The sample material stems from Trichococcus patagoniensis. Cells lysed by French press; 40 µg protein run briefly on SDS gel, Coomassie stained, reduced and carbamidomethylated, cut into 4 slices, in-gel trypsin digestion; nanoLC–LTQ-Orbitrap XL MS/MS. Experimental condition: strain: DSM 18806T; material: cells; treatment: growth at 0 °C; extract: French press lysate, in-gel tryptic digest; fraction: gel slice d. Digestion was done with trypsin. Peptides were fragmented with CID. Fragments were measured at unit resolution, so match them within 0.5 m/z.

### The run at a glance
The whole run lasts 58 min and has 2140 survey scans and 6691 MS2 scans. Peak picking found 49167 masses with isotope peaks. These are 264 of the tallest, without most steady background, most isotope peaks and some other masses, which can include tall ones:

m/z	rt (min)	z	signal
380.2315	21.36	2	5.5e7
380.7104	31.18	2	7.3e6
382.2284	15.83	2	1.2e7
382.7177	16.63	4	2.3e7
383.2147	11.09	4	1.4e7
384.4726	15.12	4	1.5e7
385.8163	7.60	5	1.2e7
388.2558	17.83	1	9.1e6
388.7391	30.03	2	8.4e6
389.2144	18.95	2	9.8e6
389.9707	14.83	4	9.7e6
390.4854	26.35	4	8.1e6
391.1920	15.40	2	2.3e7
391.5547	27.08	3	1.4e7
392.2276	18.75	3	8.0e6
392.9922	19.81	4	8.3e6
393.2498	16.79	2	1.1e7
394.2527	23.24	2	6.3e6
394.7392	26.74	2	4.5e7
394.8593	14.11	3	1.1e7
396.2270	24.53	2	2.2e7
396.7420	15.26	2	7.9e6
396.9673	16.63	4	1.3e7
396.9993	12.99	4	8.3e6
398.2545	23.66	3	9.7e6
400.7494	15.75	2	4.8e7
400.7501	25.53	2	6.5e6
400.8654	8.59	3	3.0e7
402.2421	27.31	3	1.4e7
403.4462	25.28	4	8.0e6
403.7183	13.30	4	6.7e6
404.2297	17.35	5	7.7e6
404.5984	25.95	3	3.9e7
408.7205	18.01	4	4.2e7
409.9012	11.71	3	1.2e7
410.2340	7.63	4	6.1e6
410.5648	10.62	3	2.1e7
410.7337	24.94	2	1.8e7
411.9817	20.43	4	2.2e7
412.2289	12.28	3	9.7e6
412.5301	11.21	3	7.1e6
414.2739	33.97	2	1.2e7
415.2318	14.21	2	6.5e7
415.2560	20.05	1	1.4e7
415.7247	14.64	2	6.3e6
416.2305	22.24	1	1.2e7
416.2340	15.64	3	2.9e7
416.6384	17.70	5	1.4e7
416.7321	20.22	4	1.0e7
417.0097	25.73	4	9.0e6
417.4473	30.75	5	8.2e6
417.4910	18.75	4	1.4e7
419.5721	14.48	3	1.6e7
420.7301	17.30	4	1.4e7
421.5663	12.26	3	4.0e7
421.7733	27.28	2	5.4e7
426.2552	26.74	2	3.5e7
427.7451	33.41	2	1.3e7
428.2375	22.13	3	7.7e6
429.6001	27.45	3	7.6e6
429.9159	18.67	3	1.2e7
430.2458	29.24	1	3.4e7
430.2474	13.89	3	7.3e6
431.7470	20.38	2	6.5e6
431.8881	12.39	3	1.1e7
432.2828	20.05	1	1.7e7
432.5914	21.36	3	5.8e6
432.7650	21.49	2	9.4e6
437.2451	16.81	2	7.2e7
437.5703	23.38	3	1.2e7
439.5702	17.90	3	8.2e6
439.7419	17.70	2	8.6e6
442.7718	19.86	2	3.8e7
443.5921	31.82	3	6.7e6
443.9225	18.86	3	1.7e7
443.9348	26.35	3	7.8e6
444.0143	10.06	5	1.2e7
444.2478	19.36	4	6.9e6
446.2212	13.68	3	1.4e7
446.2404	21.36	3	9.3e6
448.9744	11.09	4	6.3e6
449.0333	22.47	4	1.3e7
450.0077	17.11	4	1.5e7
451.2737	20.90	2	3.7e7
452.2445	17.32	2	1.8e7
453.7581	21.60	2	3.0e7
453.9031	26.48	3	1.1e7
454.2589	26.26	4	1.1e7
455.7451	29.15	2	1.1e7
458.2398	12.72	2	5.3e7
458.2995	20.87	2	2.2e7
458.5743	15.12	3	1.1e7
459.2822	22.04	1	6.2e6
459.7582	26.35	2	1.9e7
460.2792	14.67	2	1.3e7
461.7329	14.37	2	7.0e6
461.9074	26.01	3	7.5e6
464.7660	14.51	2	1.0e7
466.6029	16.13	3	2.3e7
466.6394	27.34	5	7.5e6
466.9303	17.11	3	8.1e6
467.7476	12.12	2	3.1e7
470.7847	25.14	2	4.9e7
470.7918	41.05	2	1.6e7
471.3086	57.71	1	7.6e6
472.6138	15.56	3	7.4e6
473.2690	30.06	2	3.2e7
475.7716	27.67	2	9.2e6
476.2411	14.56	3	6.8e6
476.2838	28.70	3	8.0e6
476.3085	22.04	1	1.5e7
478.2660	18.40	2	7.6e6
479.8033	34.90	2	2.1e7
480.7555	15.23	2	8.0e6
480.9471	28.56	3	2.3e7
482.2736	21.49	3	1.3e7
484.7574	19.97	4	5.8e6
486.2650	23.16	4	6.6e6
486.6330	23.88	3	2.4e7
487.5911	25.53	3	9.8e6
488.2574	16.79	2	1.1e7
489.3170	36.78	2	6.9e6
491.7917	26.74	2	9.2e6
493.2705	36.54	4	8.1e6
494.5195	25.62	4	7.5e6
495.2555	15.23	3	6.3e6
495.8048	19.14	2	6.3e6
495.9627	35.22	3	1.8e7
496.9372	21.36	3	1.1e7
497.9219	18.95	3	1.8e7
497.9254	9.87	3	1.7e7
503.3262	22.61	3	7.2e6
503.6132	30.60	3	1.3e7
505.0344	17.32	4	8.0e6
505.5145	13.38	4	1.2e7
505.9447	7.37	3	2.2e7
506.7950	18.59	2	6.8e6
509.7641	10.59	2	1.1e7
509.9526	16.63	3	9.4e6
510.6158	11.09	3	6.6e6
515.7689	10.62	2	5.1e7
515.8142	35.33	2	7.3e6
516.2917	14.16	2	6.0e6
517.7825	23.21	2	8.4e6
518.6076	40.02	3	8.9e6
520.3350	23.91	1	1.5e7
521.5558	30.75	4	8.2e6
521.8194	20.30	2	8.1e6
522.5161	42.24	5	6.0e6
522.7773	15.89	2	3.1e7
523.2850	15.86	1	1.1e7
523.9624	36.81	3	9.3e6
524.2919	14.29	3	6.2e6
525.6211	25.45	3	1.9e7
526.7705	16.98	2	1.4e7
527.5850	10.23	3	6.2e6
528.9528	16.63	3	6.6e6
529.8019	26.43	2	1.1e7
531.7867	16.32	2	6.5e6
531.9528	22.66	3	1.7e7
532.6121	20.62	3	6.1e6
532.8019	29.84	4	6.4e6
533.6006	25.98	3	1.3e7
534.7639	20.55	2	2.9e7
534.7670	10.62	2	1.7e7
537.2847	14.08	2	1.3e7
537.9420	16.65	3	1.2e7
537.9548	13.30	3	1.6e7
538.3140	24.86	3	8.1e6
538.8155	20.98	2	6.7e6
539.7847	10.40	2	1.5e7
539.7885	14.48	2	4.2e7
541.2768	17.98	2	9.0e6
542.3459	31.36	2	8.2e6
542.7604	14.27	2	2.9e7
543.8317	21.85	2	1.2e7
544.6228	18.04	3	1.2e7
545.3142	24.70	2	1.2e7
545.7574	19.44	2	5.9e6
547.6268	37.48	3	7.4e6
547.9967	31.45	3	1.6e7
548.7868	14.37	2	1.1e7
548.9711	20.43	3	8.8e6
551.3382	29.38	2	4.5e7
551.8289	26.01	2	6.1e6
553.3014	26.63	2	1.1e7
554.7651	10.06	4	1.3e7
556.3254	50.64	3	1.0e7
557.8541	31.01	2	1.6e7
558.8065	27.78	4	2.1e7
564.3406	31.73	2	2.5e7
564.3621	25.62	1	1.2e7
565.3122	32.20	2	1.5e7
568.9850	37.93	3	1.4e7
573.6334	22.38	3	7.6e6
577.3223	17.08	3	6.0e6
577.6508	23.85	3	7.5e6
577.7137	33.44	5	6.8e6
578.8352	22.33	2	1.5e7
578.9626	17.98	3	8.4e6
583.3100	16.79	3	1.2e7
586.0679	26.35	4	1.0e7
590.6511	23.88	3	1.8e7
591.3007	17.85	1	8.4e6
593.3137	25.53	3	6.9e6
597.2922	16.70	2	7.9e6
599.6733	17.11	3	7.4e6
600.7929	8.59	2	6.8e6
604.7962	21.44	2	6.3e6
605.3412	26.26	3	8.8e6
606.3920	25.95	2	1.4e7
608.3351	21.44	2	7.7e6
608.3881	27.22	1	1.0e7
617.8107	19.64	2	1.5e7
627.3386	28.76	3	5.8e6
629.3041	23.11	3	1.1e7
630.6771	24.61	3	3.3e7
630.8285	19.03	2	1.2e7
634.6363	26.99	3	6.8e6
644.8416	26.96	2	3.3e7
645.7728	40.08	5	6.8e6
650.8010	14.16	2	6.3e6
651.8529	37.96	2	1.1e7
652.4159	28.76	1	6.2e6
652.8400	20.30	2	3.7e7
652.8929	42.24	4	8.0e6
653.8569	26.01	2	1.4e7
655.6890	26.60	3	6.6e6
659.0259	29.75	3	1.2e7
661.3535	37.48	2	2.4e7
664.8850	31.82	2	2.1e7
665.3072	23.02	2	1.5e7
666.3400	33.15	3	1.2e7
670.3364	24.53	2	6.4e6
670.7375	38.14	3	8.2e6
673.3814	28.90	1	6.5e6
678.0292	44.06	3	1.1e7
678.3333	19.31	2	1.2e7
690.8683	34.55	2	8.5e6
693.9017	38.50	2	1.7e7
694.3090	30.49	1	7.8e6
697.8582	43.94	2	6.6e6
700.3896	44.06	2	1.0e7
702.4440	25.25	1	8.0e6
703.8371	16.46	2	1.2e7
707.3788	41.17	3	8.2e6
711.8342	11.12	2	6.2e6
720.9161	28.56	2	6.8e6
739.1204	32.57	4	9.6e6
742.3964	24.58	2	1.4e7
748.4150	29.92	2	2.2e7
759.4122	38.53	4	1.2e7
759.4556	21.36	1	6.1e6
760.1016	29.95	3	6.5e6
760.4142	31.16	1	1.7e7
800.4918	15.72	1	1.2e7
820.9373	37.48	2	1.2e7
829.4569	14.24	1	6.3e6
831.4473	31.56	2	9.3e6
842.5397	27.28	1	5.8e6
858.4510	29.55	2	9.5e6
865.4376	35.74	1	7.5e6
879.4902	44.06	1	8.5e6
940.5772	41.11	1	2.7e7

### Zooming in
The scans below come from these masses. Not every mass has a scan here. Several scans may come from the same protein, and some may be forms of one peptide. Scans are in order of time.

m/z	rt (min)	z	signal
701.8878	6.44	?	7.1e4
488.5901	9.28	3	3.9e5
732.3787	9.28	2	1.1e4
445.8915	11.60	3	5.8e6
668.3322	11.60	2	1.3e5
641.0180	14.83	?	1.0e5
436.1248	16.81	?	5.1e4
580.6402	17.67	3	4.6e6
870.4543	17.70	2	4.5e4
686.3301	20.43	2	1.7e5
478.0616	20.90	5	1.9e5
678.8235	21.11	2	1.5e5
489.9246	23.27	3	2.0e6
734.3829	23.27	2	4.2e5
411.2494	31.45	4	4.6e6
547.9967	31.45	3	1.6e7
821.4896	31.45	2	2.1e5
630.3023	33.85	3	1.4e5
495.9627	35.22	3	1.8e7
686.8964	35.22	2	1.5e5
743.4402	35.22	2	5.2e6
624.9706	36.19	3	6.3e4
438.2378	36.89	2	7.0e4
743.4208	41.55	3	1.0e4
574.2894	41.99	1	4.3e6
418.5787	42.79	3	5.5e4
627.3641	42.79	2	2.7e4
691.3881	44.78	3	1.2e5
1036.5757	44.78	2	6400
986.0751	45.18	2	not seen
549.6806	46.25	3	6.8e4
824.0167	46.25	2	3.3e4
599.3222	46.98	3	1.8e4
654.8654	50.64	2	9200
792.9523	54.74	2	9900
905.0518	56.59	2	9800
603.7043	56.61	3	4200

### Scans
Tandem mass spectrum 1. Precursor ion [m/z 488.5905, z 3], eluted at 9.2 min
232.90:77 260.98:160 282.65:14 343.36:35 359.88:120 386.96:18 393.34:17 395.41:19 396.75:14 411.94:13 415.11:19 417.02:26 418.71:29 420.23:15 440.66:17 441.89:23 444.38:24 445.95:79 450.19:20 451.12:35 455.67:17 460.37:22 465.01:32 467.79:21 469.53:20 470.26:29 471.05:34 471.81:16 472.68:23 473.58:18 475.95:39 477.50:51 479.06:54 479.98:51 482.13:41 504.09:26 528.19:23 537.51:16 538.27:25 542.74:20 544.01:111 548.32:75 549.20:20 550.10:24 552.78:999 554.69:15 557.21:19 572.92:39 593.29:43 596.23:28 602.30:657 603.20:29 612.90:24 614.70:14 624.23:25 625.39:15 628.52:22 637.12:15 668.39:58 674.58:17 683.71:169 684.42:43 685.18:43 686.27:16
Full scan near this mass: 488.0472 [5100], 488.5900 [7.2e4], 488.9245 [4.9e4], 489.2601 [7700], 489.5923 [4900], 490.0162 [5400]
Possible peptides:
#1 PYVPGQHGPNNRK 99%
Fragment annotation:
b2	260.98
b3	359.88
y3	417.02
y10-NH3^2 or y10-H2O^2	544.01
y10^2	552.78
y11^2	602.30
y12^2	683.71
y6	685.18
y6 13C	686.27

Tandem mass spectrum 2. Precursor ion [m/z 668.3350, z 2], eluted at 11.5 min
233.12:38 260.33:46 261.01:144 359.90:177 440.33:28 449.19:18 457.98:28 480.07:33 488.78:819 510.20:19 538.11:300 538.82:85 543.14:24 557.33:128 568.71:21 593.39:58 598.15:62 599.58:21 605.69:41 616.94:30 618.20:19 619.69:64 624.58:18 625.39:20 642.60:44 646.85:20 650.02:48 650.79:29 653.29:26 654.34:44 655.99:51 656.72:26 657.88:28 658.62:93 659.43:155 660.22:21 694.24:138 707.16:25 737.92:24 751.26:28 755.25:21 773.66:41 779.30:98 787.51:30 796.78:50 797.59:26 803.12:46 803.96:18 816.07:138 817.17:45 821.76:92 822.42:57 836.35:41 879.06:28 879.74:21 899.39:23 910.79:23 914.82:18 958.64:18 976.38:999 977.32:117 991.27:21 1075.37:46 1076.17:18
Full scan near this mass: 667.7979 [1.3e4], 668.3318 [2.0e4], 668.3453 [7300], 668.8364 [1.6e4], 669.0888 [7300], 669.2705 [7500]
Against scan 1, this peptide measures about 128.09 Da lighter. Shared peaks include that scan's b2 and b3. Shifted by that mass, divided by the ion's charge: that scan's y6 to 557.33 (y5 here), y10^2 to 488.78 (y9^2 here), y11^2 to 538.11 (y10^2 here).
Possible peptides:
#1 PYVPGQHGPNNR 99%
Fragment annotation:
a2	233.12
b2	261.01
b3	359.90
y9^2	488.78
y10^2	538.11
y5	557.33
parent-H2O^2	659.43
y6	694.24
a7	751.26
b7	779.30
y7	822.42
b8	836.35
y9	976.38
y9 13C	977.32
y10	1075.37
y10 13C	1076.17

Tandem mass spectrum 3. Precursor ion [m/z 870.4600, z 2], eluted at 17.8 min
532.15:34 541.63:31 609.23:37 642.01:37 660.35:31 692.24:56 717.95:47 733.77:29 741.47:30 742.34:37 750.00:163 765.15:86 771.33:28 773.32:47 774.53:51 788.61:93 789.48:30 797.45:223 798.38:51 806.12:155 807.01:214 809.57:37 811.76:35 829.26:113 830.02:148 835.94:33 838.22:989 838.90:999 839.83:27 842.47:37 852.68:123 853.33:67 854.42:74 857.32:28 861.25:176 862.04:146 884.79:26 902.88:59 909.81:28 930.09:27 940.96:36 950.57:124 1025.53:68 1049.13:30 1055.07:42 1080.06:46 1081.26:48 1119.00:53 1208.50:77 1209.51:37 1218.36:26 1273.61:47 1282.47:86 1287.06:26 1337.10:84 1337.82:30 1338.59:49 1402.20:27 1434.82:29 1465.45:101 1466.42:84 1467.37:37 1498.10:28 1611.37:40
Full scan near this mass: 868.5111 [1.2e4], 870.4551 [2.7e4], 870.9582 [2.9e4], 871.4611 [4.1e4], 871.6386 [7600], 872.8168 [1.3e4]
Possible peptides:
#1 KLSEYAM[Oxidation]QLQEKQK 99%
Fragment annotation:
y4	532.15
y5	660.35
b6	692.24
y12^2	750.00
y6	773.32
b13^2 or y13-H2O^2	797.45
y13^2	806.12
b7	838.90
b7 13C	839.83
parent-H2O^2	861.25
b10	1208.50
b10 13C	1209.51
y10	1282.47
b12	1465.45
b12 13C	1466.42

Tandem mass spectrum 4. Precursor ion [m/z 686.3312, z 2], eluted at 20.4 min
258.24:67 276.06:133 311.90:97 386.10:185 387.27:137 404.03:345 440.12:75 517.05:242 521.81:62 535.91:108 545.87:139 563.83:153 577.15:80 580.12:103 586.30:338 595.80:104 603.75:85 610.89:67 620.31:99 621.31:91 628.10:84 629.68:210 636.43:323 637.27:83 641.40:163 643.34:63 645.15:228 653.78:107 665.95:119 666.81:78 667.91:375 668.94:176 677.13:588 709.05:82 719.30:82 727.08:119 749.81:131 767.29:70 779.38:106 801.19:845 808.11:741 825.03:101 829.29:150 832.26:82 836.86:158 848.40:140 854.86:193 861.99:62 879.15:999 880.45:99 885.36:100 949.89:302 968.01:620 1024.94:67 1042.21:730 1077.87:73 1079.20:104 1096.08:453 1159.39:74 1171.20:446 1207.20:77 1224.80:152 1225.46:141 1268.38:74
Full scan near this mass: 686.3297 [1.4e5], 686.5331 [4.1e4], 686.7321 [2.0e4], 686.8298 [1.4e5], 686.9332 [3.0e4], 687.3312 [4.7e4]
Possible peptides:
#1 LSEYAM[Dioxidation]QLQEK 90%
Fragment annotation:
y2	276.06
b3-H2O	311.90
y3	404.03
y7^2	440.12
y4	517.05
y8^2	521.81
b5-H2O	545.87
b5	563.83
y9-H2O^2	577.15
y9^2	586.30
y5-NH3	628.10
y10^2	629.68
y5	645.15
parent-H2O^2	677.13
b6-H2O	709.05
b6	727.08
y6	808.11
y7-NH3	861.99
y7	879.15
b8	968.01
y8	1042.21
b9-NH3	1079.20
b9	1096.08
y9	1171.20
b10-H2O	1207.20
b10	1225.46

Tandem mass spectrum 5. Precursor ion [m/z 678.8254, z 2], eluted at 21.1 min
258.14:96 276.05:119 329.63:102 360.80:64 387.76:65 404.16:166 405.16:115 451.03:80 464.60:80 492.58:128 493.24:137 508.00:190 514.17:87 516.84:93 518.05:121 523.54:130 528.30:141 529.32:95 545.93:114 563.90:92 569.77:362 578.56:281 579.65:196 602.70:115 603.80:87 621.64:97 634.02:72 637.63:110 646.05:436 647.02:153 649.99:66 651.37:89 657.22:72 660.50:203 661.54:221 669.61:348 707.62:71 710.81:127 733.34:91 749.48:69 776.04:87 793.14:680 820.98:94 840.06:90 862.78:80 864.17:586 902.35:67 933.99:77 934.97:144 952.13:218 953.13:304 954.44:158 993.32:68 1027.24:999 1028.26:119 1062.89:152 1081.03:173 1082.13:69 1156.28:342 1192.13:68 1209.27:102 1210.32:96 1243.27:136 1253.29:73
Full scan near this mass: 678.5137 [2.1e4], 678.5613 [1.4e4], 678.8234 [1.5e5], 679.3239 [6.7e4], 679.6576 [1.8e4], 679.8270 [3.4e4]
Compared with scan 4, the neutral mass is about 15.01 Da lighter. The peaks in common include that scan's b5 and y2. Moved by the same mass, divided by the ion's charge: that scan's y6 to 793.14, y7 to 864.17, y8 to 1027.24, y8^2 to 514.17, y9 to 1156.28.
Possible peptides:
#1 LSEYAM[Oxidation]QLQ[Deamidated]EK 65%
#2 LSEYAM[Oxidation]Q[Deamidated]LQEK 35%
Fragment annotation under the best match:
y2	276.05
b4	493.24
y8^2	514.17
y4	518.05
b5-H2O	545.93
b5	563.90
y9-H2O^2	569.77
y9^2	578.56
y5	646.05
y5 13C	647.02
parent-H2O^2	669.61
y6-NH3	776.04
y6	793.14
y7	864.17
b8	952.13
y8	1027.24
y8 13C	1028.26
y9	1156.28
b10-H2O	1192.13
y10	1243.27

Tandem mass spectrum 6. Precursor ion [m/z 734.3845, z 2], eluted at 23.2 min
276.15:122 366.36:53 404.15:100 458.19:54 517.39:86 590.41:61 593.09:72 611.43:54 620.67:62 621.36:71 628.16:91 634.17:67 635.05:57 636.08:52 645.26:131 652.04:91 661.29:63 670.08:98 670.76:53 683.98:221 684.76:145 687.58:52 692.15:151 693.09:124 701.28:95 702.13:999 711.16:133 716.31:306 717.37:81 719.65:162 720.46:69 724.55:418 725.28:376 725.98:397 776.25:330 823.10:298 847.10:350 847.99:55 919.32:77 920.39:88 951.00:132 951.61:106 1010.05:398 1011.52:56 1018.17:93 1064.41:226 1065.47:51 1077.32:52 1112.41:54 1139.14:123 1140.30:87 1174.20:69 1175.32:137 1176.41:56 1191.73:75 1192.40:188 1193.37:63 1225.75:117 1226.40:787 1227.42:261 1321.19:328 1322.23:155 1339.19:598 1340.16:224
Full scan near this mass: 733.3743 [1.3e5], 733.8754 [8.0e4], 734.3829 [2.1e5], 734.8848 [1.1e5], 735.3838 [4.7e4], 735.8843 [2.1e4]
Against scan 4, this peptide measures about 96.11 Da heavier. The peaks in common include scan 4's y2, y3 and y5. Moved by the same mass: that scan's b6 to 823.10 (b7 here), b8 to 1064.41 (b9 here), b9 to 1192.40 (b10 here), b10 to 1321.19 (b11 here).
Possible peptides:
#1 KLSEYAMQLQEK 99%
Fragment annotation:
y2	276.15
y3	404.15
b4	458.19
a5	593.09
y5-NH3	628.16
y5	645.26
y11^2	670.08
b6	692.15
parent-H2O^2	725.28
parent-NH3^2	725.98
y6	776.25
b7	823.10
y7	847.10
y7 13C	847.99
b8	951.00
y8	1010.05
b9	1064.41
b9 13C	1065.47
y9	1139.14
y9 13C	1140.30
b10-H2O	1174.20
b10-NH3	1175.32
b10-NH3 13C	1176.41
b10	1192.40
b10 13C	1193.37
y10	1226.40
y10 13C	1227.42
b11	1321.19
b11 13C	1322.23
y11	1339.19
y11 13C	1340.16

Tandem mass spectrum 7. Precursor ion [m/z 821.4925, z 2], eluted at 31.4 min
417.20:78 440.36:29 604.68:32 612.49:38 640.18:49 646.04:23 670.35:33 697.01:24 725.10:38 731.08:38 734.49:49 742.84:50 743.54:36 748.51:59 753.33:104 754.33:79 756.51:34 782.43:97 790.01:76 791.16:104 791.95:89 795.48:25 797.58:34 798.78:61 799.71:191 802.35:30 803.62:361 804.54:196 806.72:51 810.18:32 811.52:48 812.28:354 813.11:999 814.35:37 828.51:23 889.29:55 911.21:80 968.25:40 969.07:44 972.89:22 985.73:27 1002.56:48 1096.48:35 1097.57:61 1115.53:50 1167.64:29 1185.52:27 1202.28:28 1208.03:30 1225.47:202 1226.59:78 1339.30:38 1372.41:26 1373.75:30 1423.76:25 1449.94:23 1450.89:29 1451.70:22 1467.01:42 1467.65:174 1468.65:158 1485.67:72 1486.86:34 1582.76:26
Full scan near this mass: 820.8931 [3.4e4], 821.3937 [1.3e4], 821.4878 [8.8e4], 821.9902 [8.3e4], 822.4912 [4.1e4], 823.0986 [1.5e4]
Possible peptides:
#1 RLGISLLGTGKELER 99%
Fragment annotation:
y3	417.20
b6	640.18
b7	753.33
a8	782.43
parent-H2O^2	812.28
parent-NH3^2	813.11
y8	889.29
b9	911.21
b11	1096.48
y10	1115.53
y11-NH3	1185.52
b12	1225.47
b12 13C	1226.59
b14	1467.65
y14	1485.67
y14 13C	1486.86

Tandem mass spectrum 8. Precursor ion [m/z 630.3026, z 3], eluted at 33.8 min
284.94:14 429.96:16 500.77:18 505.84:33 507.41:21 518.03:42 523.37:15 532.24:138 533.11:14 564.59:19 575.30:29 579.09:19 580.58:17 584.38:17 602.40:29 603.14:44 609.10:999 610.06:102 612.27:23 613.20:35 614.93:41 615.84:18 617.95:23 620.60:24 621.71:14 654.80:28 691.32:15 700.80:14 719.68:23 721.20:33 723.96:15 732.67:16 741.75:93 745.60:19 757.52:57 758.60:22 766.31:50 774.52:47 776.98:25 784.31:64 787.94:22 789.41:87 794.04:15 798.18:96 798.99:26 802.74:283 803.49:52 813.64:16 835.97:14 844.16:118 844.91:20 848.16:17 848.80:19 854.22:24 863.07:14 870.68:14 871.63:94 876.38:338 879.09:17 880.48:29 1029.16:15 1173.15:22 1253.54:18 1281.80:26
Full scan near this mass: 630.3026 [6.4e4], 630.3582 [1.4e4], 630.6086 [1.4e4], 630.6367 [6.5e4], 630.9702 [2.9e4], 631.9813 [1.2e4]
Possible peptides:
#1 HM[Oxidation]YGMNERQFATLFK 95%
Fragment annotation:
y8^2	505.84
b12^2	741.75
b13-H2O^2	789.41
b13^2	798.18
y13^2	802.74
b14^2	871.63
y14^2	876.38

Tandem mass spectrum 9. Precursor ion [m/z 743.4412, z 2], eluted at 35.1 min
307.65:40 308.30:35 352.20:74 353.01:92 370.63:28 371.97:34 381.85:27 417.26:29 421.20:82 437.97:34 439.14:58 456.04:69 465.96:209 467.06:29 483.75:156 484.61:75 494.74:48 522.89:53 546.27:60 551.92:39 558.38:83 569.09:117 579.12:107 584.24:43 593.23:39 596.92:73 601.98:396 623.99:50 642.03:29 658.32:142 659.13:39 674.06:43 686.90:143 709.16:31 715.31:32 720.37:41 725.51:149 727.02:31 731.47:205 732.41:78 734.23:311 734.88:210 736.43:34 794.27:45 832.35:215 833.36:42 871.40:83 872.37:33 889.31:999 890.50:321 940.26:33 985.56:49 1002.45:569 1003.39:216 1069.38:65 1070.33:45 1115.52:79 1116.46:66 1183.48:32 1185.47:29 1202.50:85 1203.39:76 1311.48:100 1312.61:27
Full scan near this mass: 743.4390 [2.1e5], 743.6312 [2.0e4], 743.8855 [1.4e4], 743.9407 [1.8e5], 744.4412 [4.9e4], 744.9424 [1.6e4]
Against scan 7, this peptide measures about 156.10 Da lighter. Shared peaks include scan 7's y3, y8 and y10. Moved by the same mass: that scan's b12 to 1069.38 (b11 here), b14 to 1311.48 (b13 here).
Possible peptides:
#1 LGISLLGTGKELER 99%
Fragment annotation:
b4-H2O	353.01
y3	417.26
b5-H2O	465.96
b5-H2O 13C	467.06
y4	546.27
y10^2	558.38
b6-H2O	579.12
y11^2	601.98
y12^2	658.32
y13^2	686.90
y6	731.47
y6 13C	732.41
parent-H2O^2	734.23
b9-H2O	794.27
y7	832.35
y7 13C	833.36
y8-H2O	871.40
y8	889.31
y8 13C	890.50
y9-NH3	985.56
y9	1002.45
y9 13C	1003.39
b11	1069.38
b11 13C	1070.33
y10	1115.52
y10 13C	1116.46
y11-NH3	1185.47
y11	1202.50
y11 13C	1203.39
b13	1311.48
b13 13C	1312.61

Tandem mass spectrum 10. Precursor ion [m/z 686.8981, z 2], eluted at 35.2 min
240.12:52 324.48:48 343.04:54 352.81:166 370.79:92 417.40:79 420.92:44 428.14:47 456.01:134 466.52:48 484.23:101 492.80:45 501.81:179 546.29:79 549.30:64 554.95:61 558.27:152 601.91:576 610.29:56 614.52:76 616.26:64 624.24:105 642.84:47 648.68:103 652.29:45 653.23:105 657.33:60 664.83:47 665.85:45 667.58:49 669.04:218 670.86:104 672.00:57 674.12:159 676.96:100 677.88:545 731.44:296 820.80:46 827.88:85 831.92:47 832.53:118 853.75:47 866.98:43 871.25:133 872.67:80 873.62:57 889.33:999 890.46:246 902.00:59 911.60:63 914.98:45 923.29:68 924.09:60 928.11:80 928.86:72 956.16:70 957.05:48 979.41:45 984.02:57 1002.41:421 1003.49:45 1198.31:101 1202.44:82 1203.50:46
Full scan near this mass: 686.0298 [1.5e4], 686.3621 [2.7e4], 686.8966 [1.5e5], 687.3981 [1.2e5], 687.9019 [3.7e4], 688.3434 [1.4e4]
Compared with scan 9, the neutral mass is about 113.09 Da lighter. The two peak together, so the shorter may have broken off the longer in the ion source. The peaks in common include that scan's y4, y6, y7, y8, y9, y10^2, y11 and y11^2. Moved by the same mass: that scan's b13 to 1198.31 (b12 here).
Possible peptides:
#1 GISLLGTGKELER 99%
Fragment annotation:
b3-H2O	240.12
a4	343.04
a5	456.01
b5	484.23
y9^2	501.81
y4	546.29
y10^2	558.27
y11^2	601.91
b7-H2O	624.24
y5-NH3	657.33
y5	674.12
parent-H2O^2	677.88
y6	731.44
y7	832.53
y8-H2O	871.25
y8	889.33
y8 13C	890.46
y9	1002.41
y9 13C	1003.49
b12	1198.31
y11	1202.44
y11 13C	1203.50

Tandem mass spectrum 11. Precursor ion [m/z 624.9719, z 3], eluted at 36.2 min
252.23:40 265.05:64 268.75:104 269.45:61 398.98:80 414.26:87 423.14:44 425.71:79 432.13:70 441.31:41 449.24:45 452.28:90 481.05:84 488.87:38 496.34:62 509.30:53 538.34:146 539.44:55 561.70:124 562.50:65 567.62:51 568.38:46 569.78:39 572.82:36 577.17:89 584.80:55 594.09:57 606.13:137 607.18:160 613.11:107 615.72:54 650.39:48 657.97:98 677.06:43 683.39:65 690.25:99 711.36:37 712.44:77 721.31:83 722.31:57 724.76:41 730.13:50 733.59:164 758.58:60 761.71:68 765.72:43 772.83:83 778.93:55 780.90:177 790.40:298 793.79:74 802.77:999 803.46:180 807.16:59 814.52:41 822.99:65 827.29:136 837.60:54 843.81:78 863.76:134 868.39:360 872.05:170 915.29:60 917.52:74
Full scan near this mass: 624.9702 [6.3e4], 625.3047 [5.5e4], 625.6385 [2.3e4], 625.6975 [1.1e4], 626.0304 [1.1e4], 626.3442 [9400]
Compared with scan 8, the neutral mass is about 15.99 Da lighter. Shared peaks include that scan's y13^2. Shifted by that mass, divided by the ion's charge: scan 8's b13^2 to 790.40, b14^2 to 863.76, y14^2 to 868.39.
Possible peptides:
#1 HMYGMNERQFATLFK 99%
Fragment annotation:
b3-H2O	414.26
b11^2	683.39
y12^2	721.31
b13^2	790.40
y13^2	802.77
b14^2	863.76
y14^2	868.39

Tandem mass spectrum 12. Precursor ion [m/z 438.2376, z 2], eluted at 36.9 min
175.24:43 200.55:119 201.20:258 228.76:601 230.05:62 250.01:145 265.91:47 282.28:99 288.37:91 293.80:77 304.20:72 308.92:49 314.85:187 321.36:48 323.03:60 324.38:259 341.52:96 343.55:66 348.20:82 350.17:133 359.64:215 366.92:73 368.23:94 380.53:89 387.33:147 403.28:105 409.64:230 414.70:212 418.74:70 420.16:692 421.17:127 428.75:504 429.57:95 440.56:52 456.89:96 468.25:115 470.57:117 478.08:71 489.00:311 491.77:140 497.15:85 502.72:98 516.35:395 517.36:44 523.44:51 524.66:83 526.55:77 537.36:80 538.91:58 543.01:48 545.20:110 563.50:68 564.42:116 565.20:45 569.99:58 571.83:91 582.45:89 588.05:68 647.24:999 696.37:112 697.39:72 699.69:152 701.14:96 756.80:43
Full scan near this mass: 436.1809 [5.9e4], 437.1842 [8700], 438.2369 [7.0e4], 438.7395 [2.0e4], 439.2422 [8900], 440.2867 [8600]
Possible peptides:
#1 DLMEVLR 99%
Fragment annotation:
b2	228.76
y5^2	324.38
y3	387.33
parent-H2O^2	428.75
b4	489.00
y4	516.35
y4 13C	517.36
b5	588.05
y5	647.24
b6	701.14

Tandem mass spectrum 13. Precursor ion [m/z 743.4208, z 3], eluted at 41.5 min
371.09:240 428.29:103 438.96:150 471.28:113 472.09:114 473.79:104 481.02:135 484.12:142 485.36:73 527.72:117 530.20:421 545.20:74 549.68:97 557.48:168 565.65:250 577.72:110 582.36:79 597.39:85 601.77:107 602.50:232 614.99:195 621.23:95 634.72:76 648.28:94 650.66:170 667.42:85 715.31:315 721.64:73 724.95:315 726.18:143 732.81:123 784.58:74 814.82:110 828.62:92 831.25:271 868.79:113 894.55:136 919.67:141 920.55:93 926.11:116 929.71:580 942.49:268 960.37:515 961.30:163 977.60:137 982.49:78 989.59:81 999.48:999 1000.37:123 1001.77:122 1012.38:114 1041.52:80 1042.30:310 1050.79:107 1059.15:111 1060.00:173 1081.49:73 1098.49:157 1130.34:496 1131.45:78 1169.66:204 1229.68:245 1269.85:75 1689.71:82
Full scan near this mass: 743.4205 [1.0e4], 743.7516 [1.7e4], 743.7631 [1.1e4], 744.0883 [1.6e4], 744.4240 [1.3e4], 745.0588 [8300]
Possible peptides:
#1 RVDIPSYEVAVGQVIGLREK 99%
Fragment annotation:
b3	371.09
b8^2	481.02
b4	484.12
b9^2	530.20
y4	545.20
y10^2	549.68
b10^2	565.65
y16^3	582.36
y5	602.50
y6	715.31
b7	831.25
y17^2	929.71
y8	942.49
b8	960.37
b8 13C	961.30
y9-NH3	982.49
y9	999.48
y9 13C	1000.37
b9-NH3	1042.30
y10-NH3	1081.49
y10	1098.49
b10	1130.34
b10 13C	1131.45
y11	1169.66
b11	1229.68

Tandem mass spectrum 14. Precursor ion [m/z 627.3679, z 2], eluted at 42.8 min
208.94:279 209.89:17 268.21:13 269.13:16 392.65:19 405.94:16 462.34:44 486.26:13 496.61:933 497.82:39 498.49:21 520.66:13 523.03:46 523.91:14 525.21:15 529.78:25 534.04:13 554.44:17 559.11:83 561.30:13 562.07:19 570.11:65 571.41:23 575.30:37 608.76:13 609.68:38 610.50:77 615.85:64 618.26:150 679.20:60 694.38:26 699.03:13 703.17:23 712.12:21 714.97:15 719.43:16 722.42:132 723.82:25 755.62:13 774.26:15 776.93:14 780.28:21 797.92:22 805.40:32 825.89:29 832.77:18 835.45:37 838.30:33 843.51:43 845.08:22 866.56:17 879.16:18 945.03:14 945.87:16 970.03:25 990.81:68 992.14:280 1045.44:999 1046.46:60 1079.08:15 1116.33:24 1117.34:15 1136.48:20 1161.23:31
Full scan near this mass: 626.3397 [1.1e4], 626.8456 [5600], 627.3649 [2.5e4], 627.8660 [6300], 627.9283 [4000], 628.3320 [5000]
Possible peptides:
#1 HAPILFPFVGR 98%
Fragment annotation:
b2	208.94
y10^2	559.11
y5	575.30
parent-H2O^2	618.26
b6	679.20
y6	722.42
y7	835.45
y9	1045.44
y9 13C	1046.46

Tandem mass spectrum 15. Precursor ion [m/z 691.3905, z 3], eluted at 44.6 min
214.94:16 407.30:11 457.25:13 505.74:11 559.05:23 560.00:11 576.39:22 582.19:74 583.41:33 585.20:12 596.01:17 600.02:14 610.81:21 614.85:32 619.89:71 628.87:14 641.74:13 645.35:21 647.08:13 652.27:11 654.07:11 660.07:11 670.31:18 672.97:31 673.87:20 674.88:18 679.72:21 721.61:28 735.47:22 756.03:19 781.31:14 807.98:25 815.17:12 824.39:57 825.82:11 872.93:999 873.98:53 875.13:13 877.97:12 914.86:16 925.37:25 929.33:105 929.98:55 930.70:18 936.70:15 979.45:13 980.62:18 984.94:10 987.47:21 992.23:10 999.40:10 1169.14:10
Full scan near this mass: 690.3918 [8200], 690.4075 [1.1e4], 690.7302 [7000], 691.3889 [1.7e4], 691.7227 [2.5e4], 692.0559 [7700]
Possible peptides:
#1 VDIPSYEVAVGQVIGLREK 99%
Fragment annotation:
y15^2	824.39
y16^2	872.93
y17^2	929.33
y18^2	987.47

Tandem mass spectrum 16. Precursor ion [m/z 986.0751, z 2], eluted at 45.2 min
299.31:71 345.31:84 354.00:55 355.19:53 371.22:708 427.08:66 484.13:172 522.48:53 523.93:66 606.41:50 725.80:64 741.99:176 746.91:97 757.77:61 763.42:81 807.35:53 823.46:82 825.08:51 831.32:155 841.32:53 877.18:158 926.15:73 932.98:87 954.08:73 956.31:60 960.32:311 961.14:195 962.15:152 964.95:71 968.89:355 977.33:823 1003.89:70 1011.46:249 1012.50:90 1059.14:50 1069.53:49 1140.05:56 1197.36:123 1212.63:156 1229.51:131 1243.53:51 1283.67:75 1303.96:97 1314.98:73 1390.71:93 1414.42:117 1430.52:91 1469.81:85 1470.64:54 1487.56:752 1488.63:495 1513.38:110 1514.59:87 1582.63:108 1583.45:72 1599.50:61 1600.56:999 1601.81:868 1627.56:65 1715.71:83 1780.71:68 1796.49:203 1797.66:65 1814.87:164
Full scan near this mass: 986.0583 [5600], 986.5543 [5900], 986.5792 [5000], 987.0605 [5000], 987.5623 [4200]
Against scan 13, the neutral mass is about 257.10 Da lighter. Shared peaks include that scan's b3, b4, b7, b8 and b11. Shifted by that mass: that scan's y5 to 345.31 (y3 here), y10 to 841.32 (y8 here).
Possible peptides:
#1 RVDIPSYEVAVGQVIGLR 90%
Fragment annotation:
y3	345.31
b3-NH3	354.00
b3	371.22
b4	484.13
y8-H2O	823.46
b7	831.32
y8	841.32
b8	960.32
b8 13C	961.14
parent-H2O^2	977.33
y10	1011.46
y10 13C	1012.50
b11-NH3	1212.63
b11	1229.51
y13	1390.71
b13	1414.42
y14	1487.56
y14 13C	1488.63
y15-H2O	1582.63
y15-H2O 13C	1583.45
y15	1600.56
y16	1715.71
y17	1814.87

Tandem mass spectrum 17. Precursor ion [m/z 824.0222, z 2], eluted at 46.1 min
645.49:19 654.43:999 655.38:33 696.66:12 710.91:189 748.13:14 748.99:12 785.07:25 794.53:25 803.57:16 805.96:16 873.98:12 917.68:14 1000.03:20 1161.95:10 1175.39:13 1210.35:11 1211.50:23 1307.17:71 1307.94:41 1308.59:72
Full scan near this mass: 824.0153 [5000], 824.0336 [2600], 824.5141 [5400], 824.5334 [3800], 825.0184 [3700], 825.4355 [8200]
Possible peptides:
#1 IILPPLTNQAVNLIK 90%
Fragment annotation:
y12^2	654.43
y13^2	710.91
y7	785.07

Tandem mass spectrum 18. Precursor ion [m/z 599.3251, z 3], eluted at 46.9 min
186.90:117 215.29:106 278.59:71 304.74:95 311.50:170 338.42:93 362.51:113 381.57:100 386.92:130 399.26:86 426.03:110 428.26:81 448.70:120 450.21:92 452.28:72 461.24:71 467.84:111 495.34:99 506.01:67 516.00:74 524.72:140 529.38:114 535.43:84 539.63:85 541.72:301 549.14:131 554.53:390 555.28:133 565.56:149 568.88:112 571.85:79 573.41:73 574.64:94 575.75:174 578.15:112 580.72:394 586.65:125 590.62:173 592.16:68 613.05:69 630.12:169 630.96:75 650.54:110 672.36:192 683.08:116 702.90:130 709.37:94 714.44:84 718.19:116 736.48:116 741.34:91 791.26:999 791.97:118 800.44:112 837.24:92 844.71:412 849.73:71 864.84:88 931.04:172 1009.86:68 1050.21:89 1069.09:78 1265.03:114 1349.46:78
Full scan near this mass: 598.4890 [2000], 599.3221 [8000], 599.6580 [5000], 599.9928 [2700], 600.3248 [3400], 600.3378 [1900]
Possible peptides:
#1 TIVNFKDIEEFVKVD 90%
Fragment annotation:
b2	215.29
b4	428.26
y12^3	495.34
b14^3	555.28
y6	736.48
y13^2	791.26

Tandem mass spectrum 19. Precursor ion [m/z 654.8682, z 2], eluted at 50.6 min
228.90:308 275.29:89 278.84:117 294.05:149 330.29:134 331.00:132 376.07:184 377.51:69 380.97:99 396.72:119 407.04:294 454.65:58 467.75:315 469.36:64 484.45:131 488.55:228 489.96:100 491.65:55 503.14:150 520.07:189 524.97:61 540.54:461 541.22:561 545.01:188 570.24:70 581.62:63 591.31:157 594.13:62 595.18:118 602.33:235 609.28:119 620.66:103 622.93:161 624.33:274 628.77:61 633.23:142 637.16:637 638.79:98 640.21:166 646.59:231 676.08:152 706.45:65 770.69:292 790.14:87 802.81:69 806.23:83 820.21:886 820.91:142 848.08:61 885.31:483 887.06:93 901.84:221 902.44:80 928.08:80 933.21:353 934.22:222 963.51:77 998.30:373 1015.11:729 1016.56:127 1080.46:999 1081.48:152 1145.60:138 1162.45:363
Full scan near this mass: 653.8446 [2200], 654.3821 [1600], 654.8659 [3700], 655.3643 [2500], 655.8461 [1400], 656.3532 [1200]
Possible peptides:
#1 DLFLNDAIIFK 99%
Fragment annotation:
b2	228.90
y2	294.05
b3	376.07
y3	407.04
y4-NH3	503.14
y4	520.07
y9^2	541.22
y5	591.31
y7	820.21
b8	902.44
y8	933.21
y8 13C	934.22
b9-NH3	998.30
y9	1080.46
y9 13C	1081.48
b10	1162.45

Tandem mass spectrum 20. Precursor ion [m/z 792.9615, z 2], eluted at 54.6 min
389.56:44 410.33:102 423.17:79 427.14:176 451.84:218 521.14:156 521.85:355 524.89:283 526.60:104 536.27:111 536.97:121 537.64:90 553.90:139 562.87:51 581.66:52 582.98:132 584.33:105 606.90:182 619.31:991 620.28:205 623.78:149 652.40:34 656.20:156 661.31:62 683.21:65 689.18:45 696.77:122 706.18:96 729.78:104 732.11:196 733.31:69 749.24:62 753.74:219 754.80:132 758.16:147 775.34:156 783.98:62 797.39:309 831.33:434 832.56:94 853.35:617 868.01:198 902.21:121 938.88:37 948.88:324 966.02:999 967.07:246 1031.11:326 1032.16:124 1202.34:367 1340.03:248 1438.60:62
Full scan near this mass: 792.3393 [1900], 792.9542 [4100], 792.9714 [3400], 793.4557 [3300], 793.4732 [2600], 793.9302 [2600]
Possible peptides:
#1 GVLNGIEAVLPEFVK 99%
Fragment annotation:
b5-H2O	423.17
y8^2	451.84
y4	521.85
b6-H2O	536.27
b6-NH3	536.97
b6	553.90
y5	619.31
y5 13C	620.28
b7	683.21
y6	732.11
y6 13C	733.31
parent-H2O^2	783.98
y7	831.33
b9	853.35
y8	902.21
y9	1031.11
y9 13C	1032.16
b14	1438.60

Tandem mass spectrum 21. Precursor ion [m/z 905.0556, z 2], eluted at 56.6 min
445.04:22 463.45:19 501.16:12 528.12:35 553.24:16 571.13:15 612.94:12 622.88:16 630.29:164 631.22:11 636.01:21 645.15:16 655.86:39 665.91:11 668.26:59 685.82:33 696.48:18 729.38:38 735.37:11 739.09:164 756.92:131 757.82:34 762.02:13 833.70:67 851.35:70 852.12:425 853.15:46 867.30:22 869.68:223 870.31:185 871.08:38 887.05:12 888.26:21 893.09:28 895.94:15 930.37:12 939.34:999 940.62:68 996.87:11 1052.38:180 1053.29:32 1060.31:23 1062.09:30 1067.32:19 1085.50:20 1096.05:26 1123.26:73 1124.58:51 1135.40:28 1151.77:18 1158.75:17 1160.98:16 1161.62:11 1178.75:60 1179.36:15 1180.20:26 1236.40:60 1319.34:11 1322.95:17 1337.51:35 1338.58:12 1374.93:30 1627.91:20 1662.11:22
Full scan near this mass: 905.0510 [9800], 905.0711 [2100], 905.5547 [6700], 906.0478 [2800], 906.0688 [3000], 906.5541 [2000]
Possible peptides:
#1 TLAWTLAIPLVPVSSLK 99%
Fragment annotation:
y6	630.29
y6 13C	631.22
b6-H2O	668.26
b7-H2O	739.09
b8-H2O	852.12
b8-H2O 13C	853.15
b8	870.31
y9	939.34
y10	1052.38
y10 13C	1053.29
y12	1236.40
y13	1337.51
y13 13C	1338.58

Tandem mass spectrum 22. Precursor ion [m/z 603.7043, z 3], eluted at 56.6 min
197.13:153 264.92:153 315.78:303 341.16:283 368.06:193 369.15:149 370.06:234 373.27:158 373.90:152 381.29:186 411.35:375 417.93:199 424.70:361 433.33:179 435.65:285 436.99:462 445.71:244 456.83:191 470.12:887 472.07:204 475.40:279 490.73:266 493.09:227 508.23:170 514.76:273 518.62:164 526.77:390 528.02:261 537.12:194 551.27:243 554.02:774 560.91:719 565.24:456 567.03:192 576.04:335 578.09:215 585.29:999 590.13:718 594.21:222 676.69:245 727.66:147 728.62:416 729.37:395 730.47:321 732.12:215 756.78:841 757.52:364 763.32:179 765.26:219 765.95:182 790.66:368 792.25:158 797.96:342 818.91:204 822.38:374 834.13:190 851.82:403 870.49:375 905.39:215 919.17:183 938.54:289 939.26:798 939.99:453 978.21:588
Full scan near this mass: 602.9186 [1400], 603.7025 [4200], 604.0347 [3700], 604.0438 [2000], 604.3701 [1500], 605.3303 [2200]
Possible peptides:
#1 TLAWTLAIPLVPVSSLK 90%
Fragment annotation:
b2-H2O	197.13
y6^2	315.78
b8^2	435.65
y9^2	470.12
b4	472.07
b9-H2O^2	475.40
y10^2	526.77
y7	729.37
b14^2	732.12
b7	757.52
y15^2	797.96
b8	870.49

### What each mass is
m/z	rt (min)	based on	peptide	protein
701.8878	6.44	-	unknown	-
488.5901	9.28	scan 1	PYVPGQHGPNNRK	rpsD
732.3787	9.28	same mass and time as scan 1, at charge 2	PYVPGQHGPNNRK	rpsD
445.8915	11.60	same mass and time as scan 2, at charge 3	PYVPGQHGPNNR	rpsD
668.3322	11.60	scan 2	PYVPGQHGPNNR	rpsD
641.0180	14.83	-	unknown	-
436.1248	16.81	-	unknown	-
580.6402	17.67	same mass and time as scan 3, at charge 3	KLSEYAM[Oxidation]QLQEKQK	rpsD
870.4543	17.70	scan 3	KLSEYAM[Oxidation]QLQEKQK	rpsD
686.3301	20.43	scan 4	LSEYAM[Dioxidation]QLQEK	rpsD
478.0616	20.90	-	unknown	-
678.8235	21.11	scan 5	LSEYAM[Oxidation]QLQ[Deamidated]EK (site uncertain)	rpsD
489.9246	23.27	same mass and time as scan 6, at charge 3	KLSEYAMQLQEK	rpsD
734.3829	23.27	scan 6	KLSEYAMQLQEK	rpsD
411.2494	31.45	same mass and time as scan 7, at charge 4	RLGISLLGTGKELER	rpsD
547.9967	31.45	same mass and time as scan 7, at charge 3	RLGISLLGTGKELER	rpsD
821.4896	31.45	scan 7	RLGISLLGTGKELER	rpsD
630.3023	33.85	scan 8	HM[Oxidation]YGMNERQFATLFK	rpsD
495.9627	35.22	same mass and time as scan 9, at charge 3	LGISLLGTGKELER	rpsD
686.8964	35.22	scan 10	GISLLGTGKELER	rpsD
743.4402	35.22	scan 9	LGISLLGTGKELER	rpsD
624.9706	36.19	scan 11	HMYGMNERQFATLFK	rpsD
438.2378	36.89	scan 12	DLMEVLR	NADP-dependent 3-hydroxy acid dehydrogenase YdfG (A0A2T5IIW0)
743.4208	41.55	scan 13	RVDIPSYEVAVGQVIGLREK	rpsD
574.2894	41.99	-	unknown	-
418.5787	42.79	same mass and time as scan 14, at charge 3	HAPILFPFVGR	Galactose mutarotase-like enzyme (A0A2T5IKV4)
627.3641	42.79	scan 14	HAPILFPFVGR	Galactose mutarotase-like enzyme (A0A2T5IKV4)
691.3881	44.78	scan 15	VDIPSYEVAVGQVIGLREK	rpsD
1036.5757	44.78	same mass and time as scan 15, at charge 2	VDIPSYEVAVGQVIGLREK	rpsD
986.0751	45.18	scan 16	RVDIPSYEVAVGQVIGLR	rpsD
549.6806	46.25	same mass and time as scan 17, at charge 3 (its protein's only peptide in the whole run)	IILPPLTNQAVNLIK	Putative glutamine transport system permease protein (A0A2T5IHI3) (rests on one peptide)
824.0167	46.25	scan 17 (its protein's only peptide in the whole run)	IILPPLTNQAVNLIK	Putative glutamine transport system permease protein (A0A2T5IHI3) (rests on one peptide)
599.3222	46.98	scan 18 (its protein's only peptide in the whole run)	TIVNFKDIEEFVKVD	DUF2187 domain-containing protein (A0A2T5IKG1) (rests on one peptide)
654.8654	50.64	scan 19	DLFLNDAIIFK	Galactose mutarotase-like enzyme (A0A2T5IKV4)
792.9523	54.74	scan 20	GVLNGIEAVLPEFVK	NADP-dependent 3-hydroxy acid dehydrogenase YdfG (A0A2T5IIW0)
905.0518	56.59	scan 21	TLAWTLAIPLVPVSSLK	tRNA threonylcarbamoyladenosine biosynthesis protein TsaB (A0A2T5I990)
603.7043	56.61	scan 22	TLAWTLAIPLVPVSSLK	tRNA threonylcarbamoyladenosine biosynthesis protein TsaB (A0A2T5I990)

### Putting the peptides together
- Scans 1, 2, 3, 4, 5, 6, 7, 8, 9, 10, 11, 13, 15 and 16: 12 peptides of Small ribosomal subunit protein uS4 (rpsD, A0A2T5IR70). These scans cover residues 14-28, 30-56, 59-73 and 126-145 of its 203 residues.
- Scans 12 and 20: 2 peptides of NADP-dependent 3-hydroxy acid dehydrogenase YdfG (C8U37_11238, A0A2T5IIW0). These scans cover residues 116-130 and 163-169 of its 248 residues.
- Scans 14 and 19: 2 peptides of Galactose mutarotase-like enzyme (C8U37_10823, A0A2T5IKV4). These scans cover residues 45-55 and 197-207 of its 290 residues.